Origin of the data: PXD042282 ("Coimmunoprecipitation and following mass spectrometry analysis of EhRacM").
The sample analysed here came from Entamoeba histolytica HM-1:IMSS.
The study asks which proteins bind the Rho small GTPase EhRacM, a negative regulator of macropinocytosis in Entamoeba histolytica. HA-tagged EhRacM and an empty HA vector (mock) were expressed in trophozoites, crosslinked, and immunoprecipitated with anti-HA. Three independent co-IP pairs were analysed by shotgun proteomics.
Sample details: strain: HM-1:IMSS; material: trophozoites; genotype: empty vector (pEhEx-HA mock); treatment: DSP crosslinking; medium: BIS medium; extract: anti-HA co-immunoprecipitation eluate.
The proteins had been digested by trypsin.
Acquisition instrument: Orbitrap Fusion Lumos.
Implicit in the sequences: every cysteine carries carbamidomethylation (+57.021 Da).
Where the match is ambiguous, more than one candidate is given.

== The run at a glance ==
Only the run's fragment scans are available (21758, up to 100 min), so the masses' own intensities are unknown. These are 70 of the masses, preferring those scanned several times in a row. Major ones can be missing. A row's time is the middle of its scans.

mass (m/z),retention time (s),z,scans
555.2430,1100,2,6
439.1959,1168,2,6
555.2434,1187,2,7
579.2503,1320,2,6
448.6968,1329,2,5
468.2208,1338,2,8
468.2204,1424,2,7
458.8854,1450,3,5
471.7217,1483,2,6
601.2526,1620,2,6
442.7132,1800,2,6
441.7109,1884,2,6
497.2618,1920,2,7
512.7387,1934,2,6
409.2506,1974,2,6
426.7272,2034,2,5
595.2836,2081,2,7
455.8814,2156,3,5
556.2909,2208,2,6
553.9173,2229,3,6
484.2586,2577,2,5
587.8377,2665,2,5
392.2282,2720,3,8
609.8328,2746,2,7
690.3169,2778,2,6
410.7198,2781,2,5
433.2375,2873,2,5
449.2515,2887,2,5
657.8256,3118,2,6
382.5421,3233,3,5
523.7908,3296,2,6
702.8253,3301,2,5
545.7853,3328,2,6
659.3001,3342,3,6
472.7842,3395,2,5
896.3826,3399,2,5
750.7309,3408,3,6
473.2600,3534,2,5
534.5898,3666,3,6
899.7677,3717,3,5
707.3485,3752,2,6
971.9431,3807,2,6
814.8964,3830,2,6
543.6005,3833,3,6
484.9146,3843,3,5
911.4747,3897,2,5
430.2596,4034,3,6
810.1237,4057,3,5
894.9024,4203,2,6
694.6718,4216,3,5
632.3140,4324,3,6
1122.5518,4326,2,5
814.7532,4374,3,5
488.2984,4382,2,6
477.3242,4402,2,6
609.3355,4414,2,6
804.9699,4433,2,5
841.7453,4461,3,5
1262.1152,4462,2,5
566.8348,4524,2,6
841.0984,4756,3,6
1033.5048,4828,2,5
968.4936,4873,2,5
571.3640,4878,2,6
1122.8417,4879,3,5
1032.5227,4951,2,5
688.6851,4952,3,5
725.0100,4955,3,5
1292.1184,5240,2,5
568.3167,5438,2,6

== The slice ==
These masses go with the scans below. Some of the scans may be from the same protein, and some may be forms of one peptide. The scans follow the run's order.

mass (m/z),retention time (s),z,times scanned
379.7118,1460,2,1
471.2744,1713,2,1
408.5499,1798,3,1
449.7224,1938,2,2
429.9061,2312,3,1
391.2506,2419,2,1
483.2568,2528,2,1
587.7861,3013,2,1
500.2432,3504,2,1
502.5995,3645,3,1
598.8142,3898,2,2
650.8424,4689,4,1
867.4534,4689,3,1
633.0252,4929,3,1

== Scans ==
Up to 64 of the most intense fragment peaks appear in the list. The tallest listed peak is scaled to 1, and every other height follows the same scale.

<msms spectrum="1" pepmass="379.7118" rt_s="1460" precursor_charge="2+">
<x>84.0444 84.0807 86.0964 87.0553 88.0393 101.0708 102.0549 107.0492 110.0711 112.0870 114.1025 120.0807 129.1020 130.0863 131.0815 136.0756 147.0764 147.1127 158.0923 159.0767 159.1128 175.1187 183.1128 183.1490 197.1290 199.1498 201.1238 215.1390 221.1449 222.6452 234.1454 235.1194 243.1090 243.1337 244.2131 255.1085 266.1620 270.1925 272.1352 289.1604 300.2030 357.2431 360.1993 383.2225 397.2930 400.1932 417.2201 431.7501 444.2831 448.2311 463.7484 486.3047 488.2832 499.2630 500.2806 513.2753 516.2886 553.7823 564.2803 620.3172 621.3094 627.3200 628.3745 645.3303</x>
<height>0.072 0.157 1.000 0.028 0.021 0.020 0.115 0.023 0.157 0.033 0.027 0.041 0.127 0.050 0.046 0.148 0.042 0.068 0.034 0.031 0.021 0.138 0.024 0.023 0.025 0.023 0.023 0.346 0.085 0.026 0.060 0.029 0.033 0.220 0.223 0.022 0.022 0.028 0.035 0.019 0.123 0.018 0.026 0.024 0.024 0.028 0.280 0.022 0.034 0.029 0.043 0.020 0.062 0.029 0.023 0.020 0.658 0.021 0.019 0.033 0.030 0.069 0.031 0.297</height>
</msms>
Annotated peaks: 84.0444 immonium E-H2O | 86.0964 immonium L/I | 87.0553 immonium N | 102.0549 immonium E | 112.0870 immonium R-NH3 | 158.0923 y1-NH3 | 175.1187 y1 | 215.1390 a2 | 243.1090 int(GAN) | 243.1337 b2 | 272.1352 y2-NH3 | 289.1604 y2 | 360.1993 y3 | 400.1932 y4-NH3 | 417.2201 y4 | 499.2630 y5-NH3 | 516.2886 y5 | 627.3200 y6-H2O | 645.3303 y6
First choice: IEVGANR, probability 99%

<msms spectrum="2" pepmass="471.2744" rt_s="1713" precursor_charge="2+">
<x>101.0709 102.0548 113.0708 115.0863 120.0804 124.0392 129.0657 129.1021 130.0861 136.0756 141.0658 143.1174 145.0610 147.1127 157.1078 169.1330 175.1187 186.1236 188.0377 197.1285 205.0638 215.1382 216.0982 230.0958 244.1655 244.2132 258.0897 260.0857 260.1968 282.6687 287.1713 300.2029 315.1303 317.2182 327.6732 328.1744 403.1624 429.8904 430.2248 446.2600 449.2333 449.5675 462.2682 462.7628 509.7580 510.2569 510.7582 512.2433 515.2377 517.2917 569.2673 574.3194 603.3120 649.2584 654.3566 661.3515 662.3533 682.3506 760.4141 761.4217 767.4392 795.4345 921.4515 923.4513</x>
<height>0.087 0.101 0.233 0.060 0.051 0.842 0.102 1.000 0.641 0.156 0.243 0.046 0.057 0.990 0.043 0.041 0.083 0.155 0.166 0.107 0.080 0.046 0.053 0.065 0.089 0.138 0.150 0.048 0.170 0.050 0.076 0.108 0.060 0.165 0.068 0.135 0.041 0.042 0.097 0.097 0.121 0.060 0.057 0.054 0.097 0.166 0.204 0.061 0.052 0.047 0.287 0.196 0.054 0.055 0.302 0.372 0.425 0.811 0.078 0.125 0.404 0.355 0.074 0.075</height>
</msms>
Annotated peaks: 102.0548 immonium E | 129.1021 y1-H2O | 130.0861 y1-NH3 | 147.1127 y1 | 260.1968 y2 | 462.2682 precursor-H2O++ | 462.7628 precursor-NH3++ | 512.2433 b4 | 569.2673 b5 | 654.3566 a6 | 682.3506 b6 | 767.4392 a7 | 795.4345 b7
First choice: RPEEGLIK, probability 98%

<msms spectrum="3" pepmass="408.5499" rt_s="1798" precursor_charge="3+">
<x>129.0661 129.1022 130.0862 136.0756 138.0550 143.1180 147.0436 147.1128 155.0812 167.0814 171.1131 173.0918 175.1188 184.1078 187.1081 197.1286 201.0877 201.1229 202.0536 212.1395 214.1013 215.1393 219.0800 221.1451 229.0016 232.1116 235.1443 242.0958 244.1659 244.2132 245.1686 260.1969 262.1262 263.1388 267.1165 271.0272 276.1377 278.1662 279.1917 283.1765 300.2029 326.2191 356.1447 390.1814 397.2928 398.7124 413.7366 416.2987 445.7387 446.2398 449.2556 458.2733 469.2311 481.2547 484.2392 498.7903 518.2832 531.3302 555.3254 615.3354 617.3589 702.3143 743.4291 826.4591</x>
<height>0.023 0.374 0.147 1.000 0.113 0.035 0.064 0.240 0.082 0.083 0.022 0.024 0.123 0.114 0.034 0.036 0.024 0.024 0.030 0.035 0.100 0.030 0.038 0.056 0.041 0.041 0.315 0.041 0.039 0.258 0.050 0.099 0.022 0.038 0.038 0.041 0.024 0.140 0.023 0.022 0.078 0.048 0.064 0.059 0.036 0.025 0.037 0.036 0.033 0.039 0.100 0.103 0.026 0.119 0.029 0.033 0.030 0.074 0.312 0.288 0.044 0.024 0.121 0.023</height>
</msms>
Annotated peaks: 129.1022 y1-H2O | 130.0862 y1-NH3 | 136.0756 immonium Y | 143.1180 int(VA-CO) | 147.1128 y1 | 171.1131 int(VA) | 219.0800 int(AM[Oxidation]) | 235.1443 a2 | 260.1969 y2 | 263.1388 b2 | 276.1377 int(M[Oxidation]K) | 356.1447 int(PEE) | 413.7366 y7-CH4SO++ | 445.7387 y7++ | 446.2398 int(VAM[Oxidation]K) | 449.2556 y8-CH4SO++ | 469.2311 int(PEEI) | 481.2547 y8++ | 484.2392 int(KPEE) | 518.2832 y4 | 615.3354 y5 | 743.4291 y6
First choice: YVAM[Oxidation]KPEEIK, probability 99%

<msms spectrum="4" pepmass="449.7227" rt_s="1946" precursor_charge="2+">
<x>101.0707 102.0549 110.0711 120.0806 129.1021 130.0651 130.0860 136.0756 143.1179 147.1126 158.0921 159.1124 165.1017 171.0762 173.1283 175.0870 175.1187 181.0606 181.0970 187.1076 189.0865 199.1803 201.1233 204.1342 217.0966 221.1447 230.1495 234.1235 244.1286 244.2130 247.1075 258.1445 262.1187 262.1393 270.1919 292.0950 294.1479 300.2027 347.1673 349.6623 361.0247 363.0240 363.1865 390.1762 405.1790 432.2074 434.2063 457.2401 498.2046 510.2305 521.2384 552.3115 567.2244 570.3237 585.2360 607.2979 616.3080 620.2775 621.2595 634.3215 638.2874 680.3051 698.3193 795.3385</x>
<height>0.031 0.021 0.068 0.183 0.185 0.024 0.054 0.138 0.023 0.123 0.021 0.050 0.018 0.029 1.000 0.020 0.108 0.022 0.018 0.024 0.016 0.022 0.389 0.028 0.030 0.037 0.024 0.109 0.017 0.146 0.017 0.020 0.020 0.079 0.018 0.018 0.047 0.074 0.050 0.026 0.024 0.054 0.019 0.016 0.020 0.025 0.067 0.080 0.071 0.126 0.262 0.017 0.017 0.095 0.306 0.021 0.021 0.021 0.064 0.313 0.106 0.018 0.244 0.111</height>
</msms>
Annotated peaks: 129.1021 y1-H2O | 130.0860 y1-NH3 | 147.1126 y1 | 173.1283 a2 | 201.1233 b2 | 230.1495 y2-CH4SO | 258.1445 int(LSG) | 292.0950 int(SGM[Oxidation]) | 294.1479 y2 | 349.6623 y6++ | 405.1790 int(LSGM[Oxidation]) | 434.2063 y4-CH4SO | 498.2046 y4 | 521.2384 y5-CH4SO | 567.2244 y5-H2O | 585.2360 y5 | 634.3215 y6-CH4SO | 680.3051 y6-H2O | 698.3193 y6
First choice: SLLSGM[Oxidation]M[Oxidation]K, probability 99%

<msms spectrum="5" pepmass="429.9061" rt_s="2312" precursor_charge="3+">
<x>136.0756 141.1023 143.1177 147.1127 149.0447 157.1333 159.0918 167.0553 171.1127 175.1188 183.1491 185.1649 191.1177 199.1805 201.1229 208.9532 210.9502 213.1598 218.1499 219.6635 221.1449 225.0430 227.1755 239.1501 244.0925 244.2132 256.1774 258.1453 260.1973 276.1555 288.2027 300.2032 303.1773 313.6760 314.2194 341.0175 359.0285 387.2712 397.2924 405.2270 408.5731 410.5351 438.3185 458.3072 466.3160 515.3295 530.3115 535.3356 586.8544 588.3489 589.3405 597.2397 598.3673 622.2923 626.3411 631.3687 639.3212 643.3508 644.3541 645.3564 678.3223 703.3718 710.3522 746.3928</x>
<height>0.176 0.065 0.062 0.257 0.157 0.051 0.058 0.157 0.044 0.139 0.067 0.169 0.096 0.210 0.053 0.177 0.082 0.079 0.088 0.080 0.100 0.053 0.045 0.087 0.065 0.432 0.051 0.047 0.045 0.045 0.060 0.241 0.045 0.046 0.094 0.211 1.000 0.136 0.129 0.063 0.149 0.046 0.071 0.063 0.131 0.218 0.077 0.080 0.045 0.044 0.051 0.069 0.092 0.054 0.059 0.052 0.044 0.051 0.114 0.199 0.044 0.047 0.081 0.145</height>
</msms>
Annotated peaks: 175.1188 y1 | 221.1449 y4-NH3++ | 239.1501 b2-NH3 | 256.1774 b2 | 288.2027 y2 | 313.6760 b5++ | 387.2712 y3 | 408.5731 precursor-CH4SO+++ | 438.3185 a4 | 458.3072 y4 | 466.3160 b4 | 515.3295 y5 | 598.3673 y6-CH4SO | 626.3411 b5 | 644.3541 precursor++
First choice: VRPICM[Oxidation]GAVLR, probability 90%

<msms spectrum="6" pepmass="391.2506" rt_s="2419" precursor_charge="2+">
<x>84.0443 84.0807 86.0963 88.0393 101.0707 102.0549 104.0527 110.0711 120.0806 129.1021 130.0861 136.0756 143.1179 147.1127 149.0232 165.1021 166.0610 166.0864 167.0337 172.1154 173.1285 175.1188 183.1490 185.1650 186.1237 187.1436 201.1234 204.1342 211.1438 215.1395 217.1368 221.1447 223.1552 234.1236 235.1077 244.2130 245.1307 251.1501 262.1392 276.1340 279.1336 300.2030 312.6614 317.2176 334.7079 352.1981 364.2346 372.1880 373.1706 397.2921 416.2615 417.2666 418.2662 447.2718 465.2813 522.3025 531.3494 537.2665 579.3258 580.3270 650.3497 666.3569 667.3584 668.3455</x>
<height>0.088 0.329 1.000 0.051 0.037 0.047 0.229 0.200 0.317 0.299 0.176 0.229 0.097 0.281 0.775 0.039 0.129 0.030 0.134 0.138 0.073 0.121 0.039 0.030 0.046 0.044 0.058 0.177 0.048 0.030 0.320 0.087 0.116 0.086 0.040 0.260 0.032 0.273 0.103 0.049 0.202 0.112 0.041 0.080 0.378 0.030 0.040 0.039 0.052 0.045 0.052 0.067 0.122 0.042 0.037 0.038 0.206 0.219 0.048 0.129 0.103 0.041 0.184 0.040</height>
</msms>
Annotated peaks: 84.0807 immonium K-NH3 | 86.0963 immonium L/I | 110.0711 immonium H | 129.1021 y1-H2O | 130.0861 y1-NH3 | 147.1127 y1 | 186.1237 y2-H2O | 201.1234 y4-NH3++ | 204.1342 y2 | 223.1552 a2 | 251.1501 b2 | 317.2176 y3 | 334.7079 y6++ | 352.1981 int(HLT) | 364.2346 b3 | 418.2662 y4 | 447.2718 b4-H2O | 465.2813 b4 | 531.3494 y5
First choice: LHLTIGK, probability 99%

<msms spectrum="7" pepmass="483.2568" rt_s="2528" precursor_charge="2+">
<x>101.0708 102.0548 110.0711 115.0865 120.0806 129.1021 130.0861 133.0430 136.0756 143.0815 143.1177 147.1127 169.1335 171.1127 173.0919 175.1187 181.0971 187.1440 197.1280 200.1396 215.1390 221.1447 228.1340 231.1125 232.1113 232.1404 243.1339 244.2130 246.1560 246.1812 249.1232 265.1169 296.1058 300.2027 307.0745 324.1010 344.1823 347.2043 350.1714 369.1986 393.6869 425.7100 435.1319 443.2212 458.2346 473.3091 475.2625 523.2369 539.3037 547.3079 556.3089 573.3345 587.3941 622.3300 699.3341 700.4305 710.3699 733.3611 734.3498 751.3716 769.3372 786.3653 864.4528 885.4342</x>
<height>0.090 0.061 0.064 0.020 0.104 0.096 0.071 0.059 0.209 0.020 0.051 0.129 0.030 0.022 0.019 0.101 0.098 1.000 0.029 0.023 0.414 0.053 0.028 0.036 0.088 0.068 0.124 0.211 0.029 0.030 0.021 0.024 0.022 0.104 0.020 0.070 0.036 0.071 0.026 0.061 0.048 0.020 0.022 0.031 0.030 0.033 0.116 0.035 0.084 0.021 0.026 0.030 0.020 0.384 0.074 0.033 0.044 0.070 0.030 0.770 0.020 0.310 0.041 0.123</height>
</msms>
Annotated peaks: 101.0708 immonium Q | 102.0548 immonium E | 120.0806 immonium F | 173.0919 int(TA) | 175.1187 y1 | 187.1440 a2 | 197.1280 b2-H2O | 215.1390 b2 | 246.1560 y2 | 344.1823 b3 | 347.2043 y3 | 458.2346 y4-NH3 | 475.2625 y4 | 622.3300 y5 | 733.3611 y6-H2O | 734.3498 y6-NH3 | 751.3716 y6 | 864.4528 y7
First choice: TLEFQTAR, probability 99%
Another precursor seems to contribute: LEYCVSCGIHGR (3+), giving 232.1404 y2 | 243.1339 b2 | 369.1986 y3 | 539.3037 y5 | 699.3341 y6 | 786.3653 y7 | 885.4342 y8

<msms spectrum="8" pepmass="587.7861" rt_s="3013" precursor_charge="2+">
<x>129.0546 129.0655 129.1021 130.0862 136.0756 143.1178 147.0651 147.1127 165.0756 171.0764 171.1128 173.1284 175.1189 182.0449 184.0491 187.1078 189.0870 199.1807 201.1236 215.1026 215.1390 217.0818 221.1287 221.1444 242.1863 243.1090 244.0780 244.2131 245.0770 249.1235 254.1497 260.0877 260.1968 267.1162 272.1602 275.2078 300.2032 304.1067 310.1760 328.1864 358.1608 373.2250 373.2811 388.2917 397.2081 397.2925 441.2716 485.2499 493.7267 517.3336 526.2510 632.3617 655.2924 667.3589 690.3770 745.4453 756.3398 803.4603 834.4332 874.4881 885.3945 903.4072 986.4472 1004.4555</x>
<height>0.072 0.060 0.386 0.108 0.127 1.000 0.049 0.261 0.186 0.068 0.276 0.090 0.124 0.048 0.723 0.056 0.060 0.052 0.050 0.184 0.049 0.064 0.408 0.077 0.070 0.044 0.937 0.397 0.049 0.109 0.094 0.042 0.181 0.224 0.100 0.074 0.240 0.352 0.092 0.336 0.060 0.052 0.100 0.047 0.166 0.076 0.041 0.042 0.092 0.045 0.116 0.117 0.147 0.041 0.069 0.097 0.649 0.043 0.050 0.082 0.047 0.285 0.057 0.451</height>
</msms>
Annotated peaks: 129.1021 y1-H2O | 130.0862 y1-NH3 | 136.0756 immonium Y | 143.1178 a2 | 147.1127 y1 | 171.1128 b2 | 254.1497 b3-H2O | 272.1602 b3 | 310.1760 y2 | 397.2081 y3 | 493.7267 y8-H2O++ | 526.2510 y4 | 655.2924 y5 | 756.3398 y6 | 885.3945 y7-H2O | 903.4072 y7 | 986.4472 y8-H2O | 1004.4555 y8
First choice: GITFTEESYK, probability 99%

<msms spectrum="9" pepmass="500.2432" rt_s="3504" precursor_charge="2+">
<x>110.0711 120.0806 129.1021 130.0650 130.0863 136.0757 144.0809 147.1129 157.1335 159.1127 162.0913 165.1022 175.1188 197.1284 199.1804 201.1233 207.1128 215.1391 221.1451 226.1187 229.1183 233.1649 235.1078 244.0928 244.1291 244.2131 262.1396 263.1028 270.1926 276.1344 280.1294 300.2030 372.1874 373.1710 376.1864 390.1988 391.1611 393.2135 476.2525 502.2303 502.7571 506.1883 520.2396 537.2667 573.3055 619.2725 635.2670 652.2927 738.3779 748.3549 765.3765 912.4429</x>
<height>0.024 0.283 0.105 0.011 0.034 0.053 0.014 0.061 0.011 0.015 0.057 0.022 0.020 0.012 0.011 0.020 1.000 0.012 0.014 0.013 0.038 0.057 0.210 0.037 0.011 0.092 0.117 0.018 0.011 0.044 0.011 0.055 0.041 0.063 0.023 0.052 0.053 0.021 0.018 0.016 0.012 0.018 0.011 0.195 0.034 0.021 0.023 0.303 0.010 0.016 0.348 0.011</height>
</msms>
Annotated peaks: 120.0806 immonium F | 129.1021 y1-H2O | 130.0863 y1-NH3 | 147.1129 y1 | 201.1233 int(ID-CO) | 207.1128 a2 | 229.1183 int(ID) | 235.1078 b2 | 244.0928 int(QD) | 244.1291 y2-H2O | 262.1396 y2 | 263.1028 int(DF) | 276.1344 int(FQ) | 372.1874 y3-H2O | 373.1710 y3-NH3 | 376.1864 int(FID) | 390.1988 y3 | 391.1611 int(DFQ) | 506.1883 int(DFQD) | 520.2396 y4-NH3 | 537.2667 y4 | 635.2670 y5-NH3 | 652.2927 y5 | 748.3549 y6-NH3 | 765.3765 y6 | 912.4429 y7
First choice: SFIDFQDK, probability 99%

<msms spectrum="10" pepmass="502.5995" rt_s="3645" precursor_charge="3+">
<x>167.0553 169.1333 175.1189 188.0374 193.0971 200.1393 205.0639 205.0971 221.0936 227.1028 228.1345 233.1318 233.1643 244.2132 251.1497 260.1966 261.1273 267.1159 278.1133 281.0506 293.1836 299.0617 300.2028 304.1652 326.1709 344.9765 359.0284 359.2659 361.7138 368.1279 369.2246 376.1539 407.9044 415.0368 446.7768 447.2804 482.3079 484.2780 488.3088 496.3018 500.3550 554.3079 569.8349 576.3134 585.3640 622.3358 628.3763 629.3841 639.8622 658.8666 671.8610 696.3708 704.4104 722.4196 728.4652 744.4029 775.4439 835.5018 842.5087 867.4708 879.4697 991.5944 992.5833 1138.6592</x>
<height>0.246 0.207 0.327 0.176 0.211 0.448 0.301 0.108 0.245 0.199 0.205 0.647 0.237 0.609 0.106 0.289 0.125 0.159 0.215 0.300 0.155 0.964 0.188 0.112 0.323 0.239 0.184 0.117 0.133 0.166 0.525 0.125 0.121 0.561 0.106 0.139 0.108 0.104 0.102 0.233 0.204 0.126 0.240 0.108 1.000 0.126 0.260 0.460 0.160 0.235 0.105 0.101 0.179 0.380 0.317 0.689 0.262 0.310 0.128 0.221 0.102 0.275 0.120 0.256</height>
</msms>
Annotated peaks: 193.0971 a2 | 221.0936 b2 | 260.1966 y2 | 293.1836 y5++ | 304.1652 int(FGV) | 326.1709 int(PEV) | 359.2659 y3 | 361.7138 y6++ | 368.1279 b3 | 488.3088 y4 | 496.3018 y9++ | 569.8349 y10++ | 585.3640 y5 | 639.8622 y12-CH4SO++ | 671.8610 y12++ | 704.4104 y6-H2O | 722.4196 y6 | 835.5018 y7 | 991.5944 y9 | 1138.6592 y10
First choice: YGM[Oxidation]FGVLHPEVLK, probability 99%

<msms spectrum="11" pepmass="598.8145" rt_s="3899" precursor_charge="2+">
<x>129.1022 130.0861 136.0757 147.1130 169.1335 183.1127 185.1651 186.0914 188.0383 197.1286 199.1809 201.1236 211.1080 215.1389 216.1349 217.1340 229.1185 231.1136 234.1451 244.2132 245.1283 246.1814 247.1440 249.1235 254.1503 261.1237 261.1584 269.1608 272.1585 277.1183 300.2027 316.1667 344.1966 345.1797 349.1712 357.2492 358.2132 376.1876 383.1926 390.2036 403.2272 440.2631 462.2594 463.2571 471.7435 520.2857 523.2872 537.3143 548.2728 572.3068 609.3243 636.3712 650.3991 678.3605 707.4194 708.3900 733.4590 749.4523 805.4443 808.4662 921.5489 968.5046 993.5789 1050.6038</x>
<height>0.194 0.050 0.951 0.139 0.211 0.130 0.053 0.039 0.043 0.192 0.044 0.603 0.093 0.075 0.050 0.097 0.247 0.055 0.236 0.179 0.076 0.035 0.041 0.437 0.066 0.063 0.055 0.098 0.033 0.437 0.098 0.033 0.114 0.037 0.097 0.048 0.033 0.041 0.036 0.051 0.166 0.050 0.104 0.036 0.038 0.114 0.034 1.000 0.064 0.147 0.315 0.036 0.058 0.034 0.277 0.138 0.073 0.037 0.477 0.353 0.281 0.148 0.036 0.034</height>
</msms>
Annotated peaks: 129.1022 y1-H2O | 130.0861 y1-NH3 | 136.0757 immonium Y | 147.1130 y1 | 201.1236 a2 | 211.1080 b2-H2O | 216.1349 y2-H2O | 229.1185 b2 | 234.1451 y2 | 344.1966 int(PVF) | 349.1712 y3 | 376.1876 int(FLD) | 403.2272 y7++ | 462.2594 y4 | 572.3068 int(PVFLD) | 609.3243 y5 | 708.3900 y6 | 805.4443 y7 | 968.5046 y8
First choice: EVYPVFLDSK, probability 99%

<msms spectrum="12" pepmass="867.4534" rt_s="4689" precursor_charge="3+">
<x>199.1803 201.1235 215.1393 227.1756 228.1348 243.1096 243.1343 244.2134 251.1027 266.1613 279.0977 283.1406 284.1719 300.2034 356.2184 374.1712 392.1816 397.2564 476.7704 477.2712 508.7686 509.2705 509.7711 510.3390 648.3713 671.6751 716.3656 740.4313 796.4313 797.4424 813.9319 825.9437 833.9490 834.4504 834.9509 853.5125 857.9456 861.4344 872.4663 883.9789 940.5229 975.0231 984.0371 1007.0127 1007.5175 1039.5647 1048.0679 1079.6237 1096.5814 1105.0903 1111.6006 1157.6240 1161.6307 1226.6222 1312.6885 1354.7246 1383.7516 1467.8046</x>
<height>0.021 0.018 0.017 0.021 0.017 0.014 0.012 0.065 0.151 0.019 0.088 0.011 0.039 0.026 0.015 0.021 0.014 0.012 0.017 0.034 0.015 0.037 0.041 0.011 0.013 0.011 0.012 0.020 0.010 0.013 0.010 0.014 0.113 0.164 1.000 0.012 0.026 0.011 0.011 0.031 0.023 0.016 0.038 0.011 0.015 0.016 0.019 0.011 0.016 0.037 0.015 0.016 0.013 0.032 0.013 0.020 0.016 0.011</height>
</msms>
Annotated peaks: 251.1027 a2 | 266.1613 y2-H2O | 279.0977 b2 | 284.1719 y2 | 356.2184 int(LEL) | 374.1712 b3-H2O | 392.1816 b3 | 397.2564 y3 | 510.3390 y4 | 740.4313 y6 | 853.5125 y7 | 883.9789 y15++ | 940.5229 y16++ | 984.0371 y17++ | 1048.0679 y18++ | 1096.5814 y19-NH3++ | 1105.0903 y19++ | 1111.6006 y9 | 1161.6307 y20++ | 1226.6222 y10 | 1354.7246 y11 | 1467.8046 y12
First choice: DYLNQSLGLELKDEEITELLHK, probability 99%

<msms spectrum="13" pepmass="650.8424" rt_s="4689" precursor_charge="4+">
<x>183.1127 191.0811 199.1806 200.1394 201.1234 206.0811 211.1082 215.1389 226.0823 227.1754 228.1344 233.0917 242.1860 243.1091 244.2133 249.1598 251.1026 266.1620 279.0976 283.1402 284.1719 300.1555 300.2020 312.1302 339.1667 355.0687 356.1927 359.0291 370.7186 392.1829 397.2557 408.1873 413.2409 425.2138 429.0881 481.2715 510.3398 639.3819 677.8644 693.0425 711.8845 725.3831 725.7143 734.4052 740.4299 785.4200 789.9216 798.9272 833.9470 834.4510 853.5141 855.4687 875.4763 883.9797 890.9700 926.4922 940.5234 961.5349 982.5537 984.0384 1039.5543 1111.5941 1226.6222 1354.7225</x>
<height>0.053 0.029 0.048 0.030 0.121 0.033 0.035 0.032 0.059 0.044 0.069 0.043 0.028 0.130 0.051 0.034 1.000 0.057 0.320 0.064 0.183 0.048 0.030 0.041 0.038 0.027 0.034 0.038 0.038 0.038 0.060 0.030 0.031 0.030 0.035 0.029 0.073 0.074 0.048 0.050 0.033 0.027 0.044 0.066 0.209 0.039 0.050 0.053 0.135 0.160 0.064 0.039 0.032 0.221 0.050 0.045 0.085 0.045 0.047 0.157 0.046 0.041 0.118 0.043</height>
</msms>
Same neutral mass as scan 12, in a different charge state and at about the same time. The peaks in common include scan 12's y6, y7, y9, y10, y11, y15++, y16++ and y17++.
Annotated peaks: 183.1127 int(SL-H2O) | 199.1806 int(LL-CO) | 200.1394 int(LN-CO) | 201.1234 int(SL) | 215.1389 int(IT) | 227.1754 int(LL) | 228.1344 int(LN) | 242.1860 int(LK) | 243.1091 int(NQ) | 251.1026 a2 | 266.1620 y2-H2O | 279.0976 b2 | 284.1719 y2 | 300.1555 int(GLE) | 356.1927 int(LNQ) | 370.7186 y6++ | 392.1829 b3 | 397.2557 y3 | 413.2409 int(LGLE) | 510.3398 y4 | 639.3819 y5 | 677.8644 y11++ | 734.4052 y12++ | 740.4299 y6 | 789.9216 y13-H2O++ | 798.9272 y13++ | 853.5141 y7 | 855.4687 y14++ | 883.9797 y15++ | 940.5234 y16++ | 982.5537 y8 | 984.0384 y17++ | 1039.5543 y18-NH3++ | 1111.5941 y9 | 1226.6222 y10 | 1354.7225 y11
First choice: DYLNQSLGLELKDEEITELLHK, probability 99%

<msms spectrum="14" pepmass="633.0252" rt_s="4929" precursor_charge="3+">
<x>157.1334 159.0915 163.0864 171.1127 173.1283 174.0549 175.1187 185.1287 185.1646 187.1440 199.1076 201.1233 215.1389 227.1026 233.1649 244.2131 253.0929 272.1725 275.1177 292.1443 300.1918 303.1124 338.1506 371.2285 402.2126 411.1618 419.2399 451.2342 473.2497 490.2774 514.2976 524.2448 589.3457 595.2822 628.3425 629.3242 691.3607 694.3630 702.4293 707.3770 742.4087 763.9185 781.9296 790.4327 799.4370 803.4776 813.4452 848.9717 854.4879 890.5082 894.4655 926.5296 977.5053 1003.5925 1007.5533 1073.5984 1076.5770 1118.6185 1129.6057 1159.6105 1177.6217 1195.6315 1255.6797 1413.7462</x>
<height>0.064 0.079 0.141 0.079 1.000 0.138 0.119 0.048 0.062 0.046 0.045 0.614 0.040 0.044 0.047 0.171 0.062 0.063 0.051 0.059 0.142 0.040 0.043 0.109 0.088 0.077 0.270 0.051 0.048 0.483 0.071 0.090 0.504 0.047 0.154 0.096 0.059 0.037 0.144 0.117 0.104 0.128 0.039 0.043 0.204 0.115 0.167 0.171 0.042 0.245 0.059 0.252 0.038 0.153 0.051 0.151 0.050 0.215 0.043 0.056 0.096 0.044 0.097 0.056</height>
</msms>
Annotated peaks: 157.1334 int(AI-CO) | 171.1127 int(VA) | 173.1283 a2 | 175.1187 y1 | 185.1287 int(AI) | 187.1440 int(TL-CO) | 201.1233 b2 | 215.1389 int(TL) | 253.0929 int(HD) | 300.1918 b3 | 371.2285 b4 | 402.2126 y3-NH3 | 411.1618 int(GTHD) | 419.2399 y3 | 473.2497 y4-NH3 | 490.2774 y4 | 589.3457 y5 | 628.3425 y11++ | 702.4293 y6 | 707.3770 y13++ | 763.9185 y14++ | 790.4327 y15-H2O++ | 799.4370 y15++ | 803.4776 y7 | 848.9717 y16++ | 890.5082 y8 | 894.4655 b9 | 1003.5925 y9 | 1007.5533 b10 | 1076.5770 b11-H2O | 1118.6185 y10 | 1177.6217 b12-H2O | 1195.6315 b12 | 1255.6797 y11 | 1413.7462 y13
First choice: SLVAIGTHDLSTLVAPFR, probability 99%

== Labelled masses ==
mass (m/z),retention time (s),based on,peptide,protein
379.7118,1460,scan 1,IEVGANR,phenylalanine--tRNA ligase (C4M828)
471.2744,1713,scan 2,RPEEGLIK,phenylalanine--tRNA ligase (C4M828)
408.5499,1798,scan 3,YVAM[Oxidation]KPEEIK,phenylalanine--tRNA ligase (C4M828)
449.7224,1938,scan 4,SLLSGM[Oxidation]M[Oxidation]K,phenylalanine--tRNA ligase (C4M828)
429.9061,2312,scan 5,VRPICM[Oxidation]GAVLR,phenylalanine--tRNA ligase (C4M828)
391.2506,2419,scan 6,LHLTIGK,phenylalanine--tRNA ligase (C4M828)
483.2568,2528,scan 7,TLEFQTAR,phenylalanine--tRNA ligase (C4M828)
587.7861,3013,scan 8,GITFTEESYK,phenylalanine--tRNA ligase (C4M828)
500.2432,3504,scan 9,SFIDFQDK,phenylalanine--tRNA ligase (C4M828)
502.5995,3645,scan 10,YGM[Oxidation]FGVLHPEVLK,phenylalanine--tRNA ligase (C4M828)
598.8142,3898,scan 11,EVYPVFLDSK,phenylalanine--tRNA ligase (C4M828)
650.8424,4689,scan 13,DYLNQSLGLELKDEEITELLHK,phenylalanine--tRNA ligase (C4M828)
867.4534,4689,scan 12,DYLNQSLGLELKDEEITELLHK,phenylalanine--tRNA ligase (C4M828)
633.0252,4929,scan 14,SLVAIGTHDLSTLVAPFR,phenylalanine--tRNA ligase (C4M828)

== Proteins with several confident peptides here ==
- Scans 1, 2, 3, 4, 5, 6, 7, 8, 9, 10, 11, 12, 13 and 14: 13 peptides of phenylalanine--tRNA ligase (EHI_002130, C4M828). These scans cover residues 49-55, 98-133, 136-163, 199-208, 299-320, 410-417, 423-430, 432-439 and 541-553 of its 574 residues.